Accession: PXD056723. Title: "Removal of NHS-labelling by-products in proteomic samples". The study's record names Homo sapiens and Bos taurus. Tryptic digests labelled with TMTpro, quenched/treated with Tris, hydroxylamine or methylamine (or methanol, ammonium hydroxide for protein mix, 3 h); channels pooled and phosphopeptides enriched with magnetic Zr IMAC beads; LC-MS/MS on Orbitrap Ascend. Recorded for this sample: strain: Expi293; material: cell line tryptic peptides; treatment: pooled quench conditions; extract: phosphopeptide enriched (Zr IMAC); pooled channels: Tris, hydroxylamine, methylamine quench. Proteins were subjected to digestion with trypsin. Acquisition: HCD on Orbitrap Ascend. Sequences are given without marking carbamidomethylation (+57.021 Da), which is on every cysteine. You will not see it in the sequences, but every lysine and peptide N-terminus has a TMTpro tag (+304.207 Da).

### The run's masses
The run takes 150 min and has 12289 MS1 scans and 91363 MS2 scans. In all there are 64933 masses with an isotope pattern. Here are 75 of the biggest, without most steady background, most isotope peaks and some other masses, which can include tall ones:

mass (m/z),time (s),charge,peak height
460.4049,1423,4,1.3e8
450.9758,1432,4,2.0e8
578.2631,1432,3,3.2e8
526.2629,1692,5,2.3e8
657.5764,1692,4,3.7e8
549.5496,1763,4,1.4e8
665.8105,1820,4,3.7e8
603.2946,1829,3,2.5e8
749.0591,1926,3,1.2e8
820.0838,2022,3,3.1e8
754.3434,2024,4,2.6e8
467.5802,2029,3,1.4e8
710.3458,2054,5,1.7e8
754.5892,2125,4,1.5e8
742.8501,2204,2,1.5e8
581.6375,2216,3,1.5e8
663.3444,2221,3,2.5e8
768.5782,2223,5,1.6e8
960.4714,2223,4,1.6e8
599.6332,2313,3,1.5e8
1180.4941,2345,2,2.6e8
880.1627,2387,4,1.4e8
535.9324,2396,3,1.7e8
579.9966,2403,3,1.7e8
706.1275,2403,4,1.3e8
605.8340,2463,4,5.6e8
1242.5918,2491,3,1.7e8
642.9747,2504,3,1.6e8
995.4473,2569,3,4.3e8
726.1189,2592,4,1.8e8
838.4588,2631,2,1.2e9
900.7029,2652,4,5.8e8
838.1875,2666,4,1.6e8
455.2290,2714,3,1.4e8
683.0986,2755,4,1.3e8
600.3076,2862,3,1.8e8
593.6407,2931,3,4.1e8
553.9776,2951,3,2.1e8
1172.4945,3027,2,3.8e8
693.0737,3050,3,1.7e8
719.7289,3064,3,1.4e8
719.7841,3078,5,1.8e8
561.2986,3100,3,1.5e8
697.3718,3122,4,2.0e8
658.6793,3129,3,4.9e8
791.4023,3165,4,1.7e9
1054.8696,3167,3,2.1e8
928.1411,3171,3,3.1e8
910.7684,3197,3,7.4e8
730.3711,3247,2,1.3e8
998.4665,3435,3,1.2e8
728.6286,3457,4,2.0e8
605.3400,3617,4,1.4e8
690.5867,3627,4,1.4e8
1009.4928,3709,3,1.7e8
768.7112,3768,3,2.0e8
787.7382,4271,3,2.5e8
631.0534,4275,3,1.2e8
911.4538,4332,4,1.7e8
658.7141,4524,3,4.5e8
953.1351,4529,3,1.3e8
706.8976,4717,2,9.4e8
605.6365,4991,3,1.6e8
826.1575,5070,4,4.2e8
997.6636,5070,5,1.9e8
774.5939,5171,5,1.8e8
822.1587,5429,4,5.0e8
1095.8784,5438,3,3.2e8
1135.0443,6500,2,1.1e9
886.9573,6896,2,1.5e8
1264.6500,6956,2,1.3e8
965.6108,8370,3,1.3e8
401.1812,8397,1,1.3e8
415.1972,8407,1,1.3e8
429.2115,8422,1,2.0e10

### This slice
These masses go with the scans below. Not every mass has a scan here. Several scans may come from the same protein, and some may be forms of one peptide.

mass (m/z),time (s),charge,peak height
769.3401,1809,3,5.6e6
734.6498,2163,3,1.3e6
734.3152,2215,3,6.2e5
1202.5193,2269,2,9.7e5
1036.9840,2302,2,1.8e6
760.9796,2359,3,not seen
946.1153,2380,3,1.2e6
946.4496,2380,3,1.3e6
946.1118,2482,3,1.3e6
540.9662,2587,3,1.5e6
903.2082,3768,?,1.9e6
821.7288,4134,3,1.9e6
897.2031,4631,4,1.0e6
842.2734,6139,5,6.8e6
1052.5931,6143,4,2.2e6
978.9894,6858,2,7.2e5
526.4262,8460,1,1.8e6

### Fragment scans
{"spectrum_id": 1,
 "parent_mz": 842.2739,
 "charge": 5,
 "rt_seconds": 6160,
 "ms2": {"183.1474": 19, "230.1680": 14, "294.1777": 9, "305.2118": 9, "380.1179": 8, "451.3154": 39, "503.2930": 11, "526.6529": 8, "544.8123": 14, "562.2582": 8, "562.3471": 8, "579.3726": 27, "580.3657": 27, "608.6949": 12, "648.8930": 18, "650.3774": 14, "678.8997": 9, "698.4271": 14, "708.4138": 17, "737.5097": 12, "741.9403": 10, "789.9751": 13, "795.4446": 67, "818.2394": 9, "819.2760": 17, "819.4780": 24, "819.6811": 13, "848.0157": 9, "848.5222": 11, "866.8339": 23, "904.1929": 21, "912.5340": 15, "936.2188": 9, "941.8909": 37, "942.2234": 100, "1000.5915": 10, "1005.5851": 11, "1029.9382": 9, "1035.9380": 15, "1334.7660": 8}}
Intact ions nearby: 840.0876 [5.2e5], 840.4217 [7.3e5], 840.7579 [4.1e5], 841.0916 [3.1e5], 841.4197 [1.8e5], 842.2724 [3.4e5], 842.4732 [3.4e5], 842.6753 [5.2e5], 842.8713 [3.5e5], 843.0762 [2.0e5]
Fragment ions:
mz,ion
305.2118,tag ion
380.1179,int PTT[Phospho]
451.3154,y1
503.2930,y6 2+
544.8123,y7-H3PO4 2+
562.3471,y2-NH3
579.3726,y2
580.3657,b5 2+
608.6949,b11 3+
648.8930,b6 2+
698.4271,b7 2+
708.4138,y3
737.5097,b1
741.9403,b8 2+
789.9751,b9-NH3 2+
795.4446,y4
848.0157,b10 2+
848.5222,b10 2+ 13C
904.1929,b16 3+
912.5340,b11 2+
941.8909,b17 3+
942.2234,b17 3+ 13C
1000.5915,int PKDEIL
1005.5851,y6
Sequence: KPLPDHVSIVEPKDEILPTT[Phospho]PISEQK (confidence 90%) / KPLPDHVSIVEPKDEILPT[Phospho]TPISEQK (confidence 5%)

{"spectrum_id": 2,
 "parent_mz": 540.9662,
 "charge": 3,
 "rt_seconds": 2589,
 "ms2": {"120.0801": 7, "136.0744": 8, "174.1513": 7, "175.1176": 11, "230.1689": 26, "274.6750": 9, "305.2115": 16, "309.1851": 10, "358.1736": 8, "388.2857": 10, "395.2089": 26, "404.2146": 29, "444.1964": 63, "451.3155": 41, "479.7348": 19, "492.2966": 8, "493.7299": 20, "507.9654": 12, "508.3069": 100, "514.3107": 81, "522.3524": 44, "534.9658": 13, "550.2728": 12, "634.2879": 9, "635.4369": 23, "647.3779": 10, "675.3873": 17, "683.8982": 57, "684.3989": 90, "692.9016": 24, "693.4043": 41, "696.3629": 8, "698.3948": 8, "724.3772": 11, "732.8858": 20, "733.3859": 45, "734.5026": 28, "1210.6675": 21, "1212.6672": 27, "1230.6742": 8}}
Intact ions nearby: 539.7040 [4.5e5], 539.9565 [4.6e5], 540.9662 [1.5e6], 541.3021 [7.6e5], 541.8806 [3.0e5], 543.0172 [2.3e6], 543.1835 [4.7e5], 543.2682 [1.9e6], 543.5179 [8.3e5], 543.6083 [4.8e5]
Fragment ions:
mz,ion
274.6750,b2 2+
305.2115,tag ion
309.1851,b3-H3PO4 2+
358.1736,b3 2+
395.2089,b5-H3PO4 2+
444.1964,b5 2+
451.3155,y1
493.7299,b6 2+
508.3069,parent-H3PO4 3+
522.3524,y2
534.9658,parent-H2O 3+
550.2728,b7 2+
635.4369,y3
734.5026,y4
Sequence: SRS[Phospho]GDVLAK (confidence 75%) / S[Phospho]RSGDVLAK (confidence 20%)

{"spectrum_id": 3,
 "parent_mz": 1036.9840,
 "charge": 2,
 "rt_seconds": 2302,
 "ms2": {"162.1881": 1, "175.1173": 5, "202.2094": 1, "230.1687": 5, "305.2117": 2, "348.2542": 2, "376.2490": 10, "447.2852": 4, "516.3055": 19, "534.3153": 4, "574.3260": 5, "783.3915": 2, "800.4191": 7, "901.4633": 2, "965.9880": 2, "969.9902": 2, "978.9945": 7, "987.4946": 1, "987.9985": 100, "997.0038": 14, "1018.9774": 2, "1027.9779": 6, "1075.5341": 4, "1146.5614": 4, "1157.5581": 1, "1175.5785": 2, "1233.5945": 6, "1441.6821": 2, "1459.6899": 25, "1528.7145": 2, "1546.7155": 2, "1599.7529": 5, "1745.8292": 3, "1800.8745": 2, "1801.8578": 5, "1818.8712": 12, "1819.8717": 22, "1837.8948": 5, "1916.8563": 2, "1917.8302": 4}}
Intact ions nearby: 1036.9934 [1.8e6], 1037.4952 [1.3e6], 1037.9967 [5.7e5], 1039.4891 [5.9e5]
Fragment ions:
mz,ion
175.1173,y1
305.2117,tag ion
348.2542,a1
376.2490,b1
447.2852,b2
516.3055,b3-H3PO4
574.3260,y5
783.3915,y7-NH3
800.4191,y7
901.4633,y8
987.4946,b8-H3PO4
987.9985,parent-H3PO4 2+
1027.9779,parent-H2O 2+
1075.5341,y10
1146.5614,y11
1175.5785,b10-H3PO4
1233.5945,y12
1441.6821,y14-H2O
1459.6899,y14
1528.7145,y15-H3PO4
1599.7529,y16-H3PO4
1800.8745,b16-H3PO4
Sequence: AAS[Phospho]PESASSTPESLQAR (confidence 99%)

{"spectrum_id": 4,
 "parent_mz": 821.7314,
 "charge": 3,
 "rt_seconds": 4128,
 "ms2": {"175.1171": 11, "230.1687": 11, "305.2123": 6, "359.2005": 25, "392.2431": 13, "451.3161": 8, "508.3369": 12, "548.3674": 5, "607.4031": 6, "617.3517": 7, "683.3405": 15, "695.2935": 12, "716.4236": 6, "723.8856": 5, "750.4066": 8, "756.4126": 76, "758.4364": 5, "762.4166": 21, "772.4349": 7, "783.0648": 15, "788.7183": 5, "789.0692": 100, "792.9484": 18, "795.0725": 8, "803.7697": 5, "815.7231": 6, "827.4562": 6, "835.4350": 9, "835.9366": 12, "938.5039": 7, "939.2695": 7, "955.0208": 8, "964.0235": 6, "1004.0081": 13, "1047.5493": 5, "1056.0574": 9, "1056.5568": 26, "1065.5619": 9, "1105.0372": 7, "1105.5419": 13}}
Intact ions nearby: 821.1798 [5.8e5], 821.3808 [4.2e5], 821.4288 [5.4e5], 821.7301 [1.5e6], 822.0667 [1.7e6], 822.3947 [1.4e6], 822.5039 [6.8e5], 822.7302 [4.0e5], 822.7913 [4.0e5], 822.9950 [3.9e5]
Fragment ions:
mz,ion
175.1171,y1
305.2123,tag ion
359.2005,y3
392.2431,b1
617.3517,b3
683.3405,y7-H3PO4
716.4236,b4
758.4364,b12 2+
789.0692,parent-H3PO4 3+
792.9484,b13-H3PO4 2+
815.7231,parent-H2O 3+
1004.0081,b17-H3PO4 2+
Sequence: SPQVLGSSLSVRS[Phospho]PTGS[Phospho]PSR (confidence 80%)

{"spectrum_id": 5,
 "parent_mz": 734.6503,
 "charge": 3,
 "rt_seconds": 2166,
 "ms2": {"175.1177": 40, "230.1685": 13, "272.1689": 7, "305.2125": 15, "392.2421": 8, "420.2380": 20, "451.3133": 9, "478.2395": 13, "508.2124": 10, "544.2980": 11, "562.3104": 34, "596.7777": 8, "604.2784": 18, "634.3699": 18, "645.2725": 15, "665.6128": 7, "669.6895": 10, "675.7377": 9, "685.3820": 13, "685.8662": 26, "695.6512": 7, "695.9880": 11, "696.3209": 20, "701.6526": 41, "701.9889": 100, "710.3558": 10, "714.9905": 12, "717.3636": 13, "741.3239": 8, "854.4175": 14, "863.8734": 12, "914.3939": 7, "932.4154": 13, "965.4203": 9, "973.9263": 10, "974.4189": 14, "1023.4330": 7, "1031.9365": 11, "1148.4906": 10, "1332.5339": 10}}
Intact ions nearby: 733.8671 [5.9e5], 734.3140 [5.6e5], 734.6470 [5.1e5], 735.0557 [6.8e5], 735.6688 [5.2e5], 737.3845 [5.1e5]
Fragment ions:
mz,ion
175.1177,y1
305.2125,tag ion
392.2421,a1
420.2380,b1
478.2395,b6-H3PO4 2+
508.2124,y4
634.3699,b3
645.2725,y5
701.6526,parent-H3PO4 3+
701.9889,parent-H3PO4 3+ 13C
741.3239,y6-NH3
932.4154,y8
1148.4906,y10
1332.5339,y12-H3PO4
Sequence: DLTHS[Phospho]DSESSLHMSDR via the M+1 peak (confidence 98%)

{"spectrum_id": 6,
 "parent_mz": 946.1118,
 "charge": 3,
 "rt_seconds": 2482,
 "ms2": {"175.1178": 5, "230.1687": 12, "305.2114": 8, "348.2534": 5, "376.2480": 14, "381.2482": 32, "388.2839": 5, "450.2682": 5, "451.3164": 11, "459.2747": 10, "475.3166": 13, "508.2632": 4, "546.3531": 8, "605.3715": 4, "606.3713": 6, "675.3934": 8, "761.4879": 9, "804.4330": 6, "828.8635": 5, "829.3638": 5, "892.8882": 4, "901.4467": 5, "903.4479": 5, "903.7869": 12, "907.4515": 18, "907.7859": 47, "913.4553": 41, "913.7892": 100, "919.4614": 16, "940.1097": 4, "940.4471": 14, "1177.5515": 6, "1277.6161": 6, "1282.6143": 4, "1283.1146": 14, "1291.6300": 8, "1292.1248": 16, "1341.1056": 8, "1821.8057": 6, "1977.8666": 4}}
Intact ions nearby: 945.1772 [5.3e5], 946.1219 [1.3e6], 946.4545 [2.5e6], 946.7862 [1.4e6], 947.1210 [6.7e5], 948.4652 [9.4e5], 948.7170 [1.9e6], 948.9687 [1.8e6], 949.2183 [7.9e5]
Fragment ions:
mz,ion
305.2114,tag ion
348.2534,a1
376.2480,b1
381.2482,y4 2+
451.3164,y1
459.2747,y6-H3PO4 2+
475.3166,b2
508.2632,y6 2+
546.3531,b3
675.3934,b4
761.4879,y4
804.4330,b5
901.4467,b6-H2O
913.4553,parent-H3PO4 3+
913.7892,parent-H3PO4 3+ 13C
919.4614,b6
940.1097,parent-H2O 3+
940.4471,parent-H2O 3+ 13C
1177.5515,b9
1821.8057,b15
1977.8666,b17-H3PO4
Sequence: AVAEEDNGSIGEETDSS[Phospho]PGRK (confidence 85%) / AVAEEDNGSIGEETDS[Phospho]SPGRK (confidence 15%)

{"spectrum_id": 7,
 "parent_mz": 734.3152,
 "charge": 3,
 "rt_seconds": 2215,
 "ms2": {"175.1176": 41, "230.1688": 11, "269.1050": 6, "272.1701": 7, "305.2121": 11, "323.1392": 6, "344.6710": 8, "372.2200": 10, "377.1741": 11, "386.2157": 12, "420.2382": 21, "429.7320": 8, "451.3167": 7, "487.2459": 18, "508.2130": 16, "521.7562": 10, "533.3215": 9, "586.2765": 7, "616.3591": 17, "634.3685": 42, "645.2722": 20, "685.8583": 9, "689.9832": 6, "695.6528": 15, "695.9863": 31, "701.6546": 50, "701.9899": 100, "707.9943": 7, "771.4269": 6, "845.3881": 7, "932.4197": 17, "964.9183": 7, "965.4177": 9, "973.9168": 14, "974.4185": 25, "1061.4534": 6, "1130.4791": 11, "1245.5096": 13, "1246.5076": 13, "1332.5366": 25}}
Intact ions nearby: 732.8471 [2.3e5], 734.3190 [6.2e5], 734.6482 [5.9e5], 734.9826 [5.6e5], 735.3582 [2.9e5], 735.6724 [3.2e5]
Fragment ions:
mz,ion
175.1176,y1
269.1050,int HM
305.2121,tag ion
323.1392,y5 2+
377.1741,y3
386.2157,b4 2+
420.2382,b1
429.7320,b5 2+
487.2459,b6 2+
508.2130,y4
521.7562,b7-H3PO4 2+
533.3215,b2
586.2765,b8-H3PO4 2+
616.3591,b3-H2O
634.3685,b3
645.2722,y5
701.6546,parent-H3PO4 3+
701.9899,parent-H3PO4 3+ 13C
771.4269,b4
845.3881,y7
932.4197,y8
964.9183,b15-H3PO4 2+
965.4177,b15-H3PO4 2+ 13C
1061.4534,y9
1130.4791,y10-H3PO4
1245.5096,y11-H3PO4
1246.5076,y11-H3PO4 13C
1332.5366,y12-H3PO4
Sequence: DLTHSDS[Phospho]ESSLHMSDR (confidence 99%)

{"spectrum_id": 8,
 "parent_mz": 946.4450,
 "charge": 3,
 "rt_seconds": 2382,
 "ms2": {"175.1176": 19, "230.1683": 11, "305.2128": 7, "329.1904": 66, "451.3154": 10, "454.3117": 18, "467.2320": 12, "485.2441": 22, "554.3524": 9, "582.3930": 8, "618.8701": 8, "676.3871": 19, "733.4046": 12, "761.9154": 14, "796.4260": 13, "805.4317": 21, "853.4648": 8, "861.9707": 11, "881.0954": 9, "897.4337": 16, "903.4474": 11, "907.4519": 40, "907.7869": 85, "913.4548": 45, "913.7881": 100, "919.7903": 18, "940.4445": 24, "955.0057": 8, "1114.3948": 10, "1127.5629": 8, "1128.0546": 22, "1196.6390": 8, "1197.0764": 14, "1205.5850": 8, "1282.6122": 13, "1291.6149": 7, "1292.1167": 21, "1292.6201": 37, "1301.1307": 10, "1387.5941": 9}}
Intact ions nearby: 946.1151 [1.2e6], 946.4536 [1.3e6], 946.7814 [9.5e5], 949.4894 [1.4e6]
Fragment ions:
mz,ion
175.1176,y1
305.2128,tag ion
329.1904,y3
454.3117,b3 2+
485.2441,y5-H3PO4
554.3524,b5 2+
618.8701,b6 2+
676.3871,b7 2+
733.4046,b8 2+
761.9154,b9 2+
796.4260,b10-H2O 2+
805.4317,b10 2+
853.4648,b11-NH3 2+
861.9707,b11 2+
913.4548,parent-H3PO4 3+
913.7881,parent-H3PO4 3+ 13C
940.4445,parent-NH3 3+
955.0057,b13 2+
1114.3948,y10
1127.5629,b16 2+
1128.0546,b16 2+ 13C
1205.5850,b18-H3PO4 2+
1387.5941,y14-H3PO4
Sequence: KAVAEEDNGSIGEETDSS[Phospho]PGR via the M+1 peak (confidence 85%) / KAVAEEDNGSIGEETDS[Phospho]SPGR via the M+1 peak (confidence 10%)

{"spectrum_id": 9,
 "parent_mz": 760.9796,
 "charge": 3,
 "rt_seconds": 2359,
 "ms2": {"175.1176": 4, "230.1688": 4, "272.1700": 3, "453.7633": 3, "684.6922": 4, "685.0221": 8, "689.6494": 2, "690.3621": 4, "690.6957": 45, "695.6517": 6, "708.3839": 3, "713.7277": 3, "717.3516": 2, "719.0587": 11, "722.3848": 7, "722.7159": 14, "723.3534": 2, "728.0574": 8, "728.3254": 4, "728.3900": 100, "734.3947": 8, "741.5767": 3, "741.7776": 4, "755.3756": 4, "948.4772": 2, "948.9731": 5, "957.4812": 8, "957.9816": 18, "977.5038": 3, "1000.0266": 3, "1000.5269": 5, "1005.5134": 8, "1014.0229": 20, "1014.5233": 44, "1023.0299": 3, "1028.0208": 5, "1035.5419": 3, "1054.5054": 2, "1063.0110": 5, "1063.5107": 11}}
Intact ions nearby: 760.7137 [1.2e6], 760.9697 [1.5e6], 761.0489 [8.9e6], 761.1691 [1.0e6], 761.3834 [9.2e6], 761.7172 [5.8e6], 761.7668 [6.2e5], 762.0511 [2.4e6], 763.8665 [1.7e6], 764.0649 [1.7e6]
Fragment ions:
mz,ion
175.1176,y1
728.3254,parent-H3PO4 3+
Sequence: DLTHS[Phospho]DSESS[Phospho]LHMSDR (confidence 10%) / DLTHS[Phospho]DSESSLHMS[Phospho]DR (confidence 10%) / EAEGSREES[Phospho]EESCLER (confidence 5%) / DLTHS[Phospho]DSES[Phospho]SLHMSDR (confidence 5%)

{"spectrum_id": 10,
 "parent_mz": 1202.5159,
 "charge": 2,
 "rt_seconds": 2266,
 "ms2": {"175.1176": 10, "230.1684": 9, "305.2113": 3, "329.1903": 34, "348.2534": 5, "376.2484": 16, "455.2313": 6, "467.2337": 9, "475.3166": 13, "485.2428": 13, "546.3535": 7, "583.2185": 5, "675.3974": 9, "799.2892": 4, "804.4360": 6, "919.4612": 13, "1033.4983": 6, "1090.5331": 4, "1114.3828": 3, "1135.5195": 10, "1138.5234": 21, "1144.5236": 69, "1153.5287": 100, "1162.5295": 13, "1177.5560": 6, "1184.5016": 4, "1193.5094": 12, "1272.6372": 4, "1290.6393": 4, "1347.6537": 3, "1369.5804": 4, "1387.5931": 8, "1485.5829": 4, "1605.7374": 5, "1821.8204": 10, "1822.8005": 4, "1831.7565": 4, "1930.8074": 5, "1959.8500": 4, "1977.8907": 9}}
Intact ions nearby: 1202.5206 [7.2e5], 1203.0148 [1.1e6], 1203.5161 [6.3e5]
Relative to scan 6, the neutral mass is about 432.30 Da lighter. Recurring here: scan 6's b1, b2, b3, b4, b5, b6, b9 and b15. Moved by the same mass: that scan's y4 to 329.1903 (y3 here).
Fragment ions:
mz,ion
175.1176,y1
305.2113,tag ion
329.1903,y3
348.2534,a1
376.2484,b1
475.3166,b2
485.2428,y5-H3PO4
546.3535,b3
583.2185,y5
675.3974,b4
799.2892,y7
804.4360,b5
919.4612,b6
1033.4983,b7
1090.5331,b8
1153.5287,parent-H3PO4 2+
1177.5560,b9
1193.5094,parent-H2O 2+
1272.6372,b10-H2O
1290.6393,b10
1347.6537,b11
1387.5931,y14-H3PO4
1485.5829,y14
1605.7374,b13
1821.8204,b15
1831.7565,y18-H3PO4
1930.8074,y19-H3PO4
Sequence: AVAEEDNGSIGEETDSS[Phospho]PGR (confidence 90%) / AVAEEDNGSIGEETDS[Phospho]SPGR (confidence 10%)

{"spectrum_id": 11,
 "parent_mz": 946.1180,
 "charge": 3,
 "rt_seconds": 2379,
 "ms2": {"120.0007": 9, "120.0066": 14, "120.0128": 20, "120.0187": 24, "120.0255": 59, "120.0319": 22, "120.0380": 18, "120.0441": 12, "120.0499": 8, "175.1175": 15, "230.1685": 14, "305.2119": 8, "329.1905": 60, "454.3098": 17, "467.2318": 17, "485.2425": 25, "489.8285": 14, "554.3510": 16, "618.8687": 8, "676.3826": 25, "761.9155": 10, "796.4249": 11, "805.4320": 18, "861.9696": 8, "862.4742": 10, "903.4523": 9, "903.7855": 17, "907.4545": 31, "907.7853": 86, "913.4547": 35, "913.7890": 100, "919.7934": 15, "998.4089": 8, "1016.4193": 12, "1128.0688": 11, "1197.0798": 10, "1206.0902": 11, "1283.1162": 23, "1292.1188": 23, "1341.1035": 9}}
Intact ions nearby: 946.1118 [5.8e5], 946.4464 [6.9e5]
Fragment ions:
mz,ion
175.1175,y1
305.2119,tag ion
329.1905,y3
454.3098,b3 2+
485.2425,y5-H3PO4
489.8285,b4 2+
554.3510,b5 2+
618.8687,b6 2+
676.3826,b7 2+
761.9155,b9 2+
796.4249,b10-H2O 2+
805.4320,b10 2+
861.9696,b11 2+
862.4742,b11 2+ 13C
913.4547,parent-H3PO4 3+
913.7890,parent-H3PO4 3+ 13C
1016.4193,y10-H3PO4
Sequence: KAVAEEDNGSIGEETDSS[Phospho]PGR (confidence 85%) / KAVAEEDNGSIGEETDS[Phospho]SPGR (confidence 10%)

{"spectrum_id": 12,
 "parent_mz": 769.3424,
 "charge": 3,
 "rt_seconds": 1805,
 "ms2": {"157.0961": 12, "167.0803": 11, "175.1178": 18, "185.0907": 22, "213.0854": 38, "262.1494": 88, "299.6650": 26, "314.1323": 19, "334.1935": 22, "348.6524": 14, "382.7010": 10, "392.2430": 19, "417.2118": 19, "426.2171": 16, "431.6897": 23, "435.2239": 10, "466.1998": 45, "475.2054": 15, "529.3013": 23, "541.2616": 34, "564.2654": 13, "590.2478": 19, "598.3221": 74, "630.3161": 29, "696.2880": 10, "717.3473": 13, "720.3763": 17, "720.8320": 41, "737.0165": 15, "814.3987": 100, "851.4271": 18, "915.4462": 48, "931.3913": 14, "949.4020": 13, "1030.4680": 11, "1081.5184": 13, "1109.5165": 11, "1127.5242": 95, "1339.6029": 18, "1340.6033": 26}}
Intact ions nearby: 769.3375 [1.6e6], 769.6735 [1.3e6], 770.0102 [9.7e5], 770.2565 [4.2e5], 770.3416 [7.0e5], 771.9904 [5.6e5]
Fragment ions:
mz,ion
157.0961,int VG
167.0803,int PS-H2O
175.1178,y1
185.0907,int PS
213.0854,int PD
262.1494,y2
299.6650,b3-H3PO4 2+
314.1323,int PDT
348.6524,b3 2+
392.2430,b1
431.6897,b5-H2O 2+
435.2239,b6-H3PO4 2+
475.2054,b6-H2O 2+
529.3013,b2
541.2616,b8-H3PO4 2+
564.2654,y11 2+
590.2478,b8 2+
598.3221,b3-H3PO4
630.3161,y6
696.2880,b10 2+
717.3473,y7
814.3987,y8
915.4462,y9
949.4020,b6-H2O
1030.4680,y10
1081.5184,b8-H3PO4
1109.5165,y11-H2O
1127.5242,y11
1339.6029,y13
1340.6033,y13 13C
Sequence: SHS[Phospho]PSSPDPDTPSPVGDSR (confidence 98%)

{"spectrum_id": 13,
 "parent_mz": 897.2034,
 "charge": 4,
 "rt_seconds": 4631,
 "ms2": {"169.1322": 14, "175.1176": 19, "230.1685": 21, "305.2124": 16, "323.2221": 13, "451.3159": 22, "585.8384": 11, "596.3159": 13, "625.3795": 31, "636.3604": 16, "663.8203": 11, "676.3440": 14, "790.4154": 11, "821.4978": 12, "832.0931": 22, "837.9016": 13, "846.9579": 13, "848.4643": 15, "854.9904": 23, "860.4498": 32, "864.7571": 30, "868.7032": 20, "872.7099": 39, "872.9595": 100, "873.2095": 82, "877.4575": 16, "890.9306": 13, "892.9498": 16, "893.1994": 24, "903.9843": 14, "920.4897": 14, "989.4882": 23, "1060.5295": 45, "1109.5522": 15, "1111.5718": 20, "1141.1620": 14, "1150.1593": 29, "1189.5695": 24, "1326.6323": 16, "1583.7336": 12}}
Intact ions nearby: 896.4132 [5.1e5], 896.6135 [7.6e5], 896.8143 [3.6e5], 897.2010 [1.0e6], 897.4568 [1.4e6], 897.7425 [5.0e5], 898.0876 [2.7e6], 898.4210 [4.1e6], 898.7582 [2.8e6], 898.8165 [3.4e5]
Fragment ions:
mz,ion
175.1176,y1
305.2124,tag ion
585.8384,b5-H3PO4 2+
636.3604,b6-H3PO4 2+
663.8203,y14 2+
676.3440,b6-H2O 2+
790.4154,b8 2+
846.9579,b9 2+
854.9904,b10-H3PO4 2+
860.4498,y10
872.7099,parent-H3PO4 4+
872.9595,parent-H3PO4 4+ 13C
873.2095,parent-H3PO4 4+ 13C2
892.9498,parent-NH3 4+
893.1994,parent-NH3 4+ 13C
903.9843,b10 2+
989.4882,y11
1060.5295,y12
1189.5695,y13
1326.6323,y14
1583.7336,y16
Sequence: S[Phospho]KSYNTPLLNPVQEHEAEGAAAGGTSIR (confidence 55%) / SKS[Phospho]YNTPLLNPVQEHEAEGAAAGGTSIR (confidence 30%)

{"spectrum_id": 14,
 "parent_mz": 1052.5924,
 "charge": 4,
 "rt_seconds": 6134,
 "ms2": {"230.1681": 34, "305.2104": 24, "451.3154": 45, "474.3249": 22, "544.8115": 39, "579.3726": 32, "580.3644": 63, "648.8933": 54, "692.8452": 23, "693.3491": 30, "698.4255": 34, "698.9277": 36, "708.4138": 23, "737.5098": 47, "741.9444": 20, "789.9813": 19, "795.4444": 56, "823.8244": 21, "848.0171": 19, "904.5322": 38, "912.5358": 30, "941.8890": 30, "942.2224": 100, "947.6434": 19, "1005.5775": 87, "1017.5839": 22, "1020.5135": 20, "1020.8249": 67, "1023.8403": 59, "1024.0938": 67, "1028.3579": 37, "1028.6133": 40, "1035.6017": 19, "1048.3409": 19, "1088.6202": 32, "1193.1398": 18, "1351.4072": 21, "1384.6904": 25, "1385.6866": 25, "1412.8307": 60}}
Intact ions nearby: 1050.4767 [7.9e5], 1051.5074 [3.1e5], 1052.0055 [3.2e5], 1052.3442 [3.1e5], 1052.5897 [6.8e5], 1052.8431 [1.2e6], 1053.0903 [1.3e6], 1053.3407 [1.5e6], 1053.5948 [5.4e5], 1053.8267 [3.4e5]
The same neutral mass as scan 1, in a different charge state and at about the same time. Shared peaks include that scan's b10 2+, b11 2+, b17 3+, y1, y2, y3, y4 and y6.
Fragment ions:
mz,ion
305.2104,tag ion
451.3154,y1
474.3249,b3 2+
544.8115,y7-H3PO4 2+
579.3726,y2
580.3644,b5 2+
648.8933,b6 2+
692.8452,y9 2+
693.3491,y9 2+ 13C
698.4255,b7 2+
698.9277,b7 2+ 13C
708.4138,y3
737.5098,b1
741.9444,b8 2+
795.4444,y4
848.0171,b10 2+
912.5358,b11 2+
941.8890,b17 3+
947.6434,b3
1005.5775,y6
1048.3409,parent-NH3 4+
1088.6202,y7-H3PO4
1384.6904,y9
1385.6866,y9 13C
Sequence: KPLPDHVSIVEPKDEILPTT[Phospho]PISEQK (confidence 98%)

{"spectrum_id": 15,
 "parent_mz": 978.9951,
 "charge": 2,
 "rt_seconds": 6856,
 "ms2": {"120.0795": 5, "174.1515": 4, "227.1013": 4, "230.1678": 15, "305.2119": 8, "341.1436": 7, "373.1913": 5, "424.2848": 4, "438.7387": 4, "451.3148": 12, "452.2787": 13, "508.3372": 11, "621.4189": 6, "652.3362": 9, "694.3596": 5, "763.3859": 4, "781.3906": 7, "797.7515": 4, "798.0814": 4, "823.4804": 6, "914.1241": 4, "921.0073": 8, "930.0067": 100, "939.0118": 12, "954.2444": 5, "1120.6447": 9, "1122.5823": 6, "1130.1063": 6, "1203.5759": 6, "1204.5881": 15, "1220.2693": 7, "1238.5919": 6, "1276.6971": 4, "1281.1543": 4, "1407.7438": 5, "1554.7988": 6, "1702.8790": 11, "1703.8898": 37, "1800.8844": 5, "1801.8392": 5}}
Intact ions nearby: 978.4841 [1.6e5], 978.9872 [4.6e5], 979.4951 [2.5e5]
Fragment ions:
mz,ion
120.0795,imm(F)
305.2119,tag ion
424.2848,a1
451.3148,y1
452.2787,b1
508.3372,y2
621.4189,y3
652.3362,b3-H2O
823.4804,y5
930.0067,parent-H3PO4 2+
1120.6447,y8
1238.5919,b9-H3PO4
1276.6971,y10-H3PO4
1407.7438,y11-H3PO4
Sequence: FMSS[Phospho]PSLSDLGK (confidence 50%) / FMS[Phospho]SPSLSDLGK (confidence 45%)

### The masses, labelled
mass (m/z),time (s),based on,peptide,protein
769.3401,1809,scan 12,SHS[Phospho]PSSPDPDTPSPVGDSR,STIM1
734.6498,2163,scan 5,DLTHS[Phospho]DSESSLHMSDR via the M+1 peak,STIM1
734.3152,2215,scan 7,DLTHSDS[Phospho]ESSLHMSDR,STIM1
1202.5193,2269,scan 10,AVAEEDNGSIGEETDSS[Phospho]PGR (site uncertain),STIM1
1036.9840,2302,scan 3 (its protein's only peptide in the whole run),AAS[Phospho]PESASSTPESLQAR,CENPT (rests on one peptide)
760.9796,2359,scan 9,DLTHS[Phospho]DSESS[Phospho]LHMSDR (only a guess),"STIM1, if the peptide is right"
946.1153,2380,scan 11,KAVAEEDNGSIGEETDSS[Phospho]PGR (site uncertain),STIM1
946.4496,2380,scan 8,KAVAEEDNGSIGEETDSS[Phospho]PGR via the M+1 peak (site uncertain),STIM1
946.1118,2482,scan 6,AVAEEDNGSIGEETDSS[Phospho]PGRK (site uncertain),STIM1
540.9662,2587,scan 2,SRS[Phospho]GDVLAK (site uncertain),PRR5
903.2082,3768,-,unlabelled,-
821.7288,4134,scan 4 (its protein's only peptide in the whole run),SPQVLGSSLSVRS[Phospho]PTGS[Phospho]PSR (uncertain),"BCL9L, if the peptide is right (rests on one peptide)"
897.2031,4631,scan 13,S[Phospho]KSYNTPLLNPVQEHEAEGAAAGGTSIR (site uncertain),PRR5
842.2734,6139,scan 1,KPLPDHVSIVEPKDEILPTT[Phospho]PISEQK (site uncertain),RPS3
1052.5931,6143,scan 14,KPLPDHVSIVEPKDEILPTT[Phospho]PISEQK,RPS3
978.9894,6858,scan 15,FMSS[Phospho]PSLSDLGK (site uncertain),PRR5
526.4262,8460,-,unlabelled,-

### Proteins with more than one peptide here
- Scans 2, 13 and 15: 3 peptides of Proline-rich protein 5 (PRR5, P85299). These scans cover residues 9-20, 238-246 and 252-279 of its 388 residues.
- Scans 5, 6, 7, 8, 10, 11 and 12: 5 peptides of Stromal interaction molecule 1 (STIM1, Q13586). These scans cover residues 515-530, 616-634 and 651-672 of its 685 residues. Scan 9 may belong here too.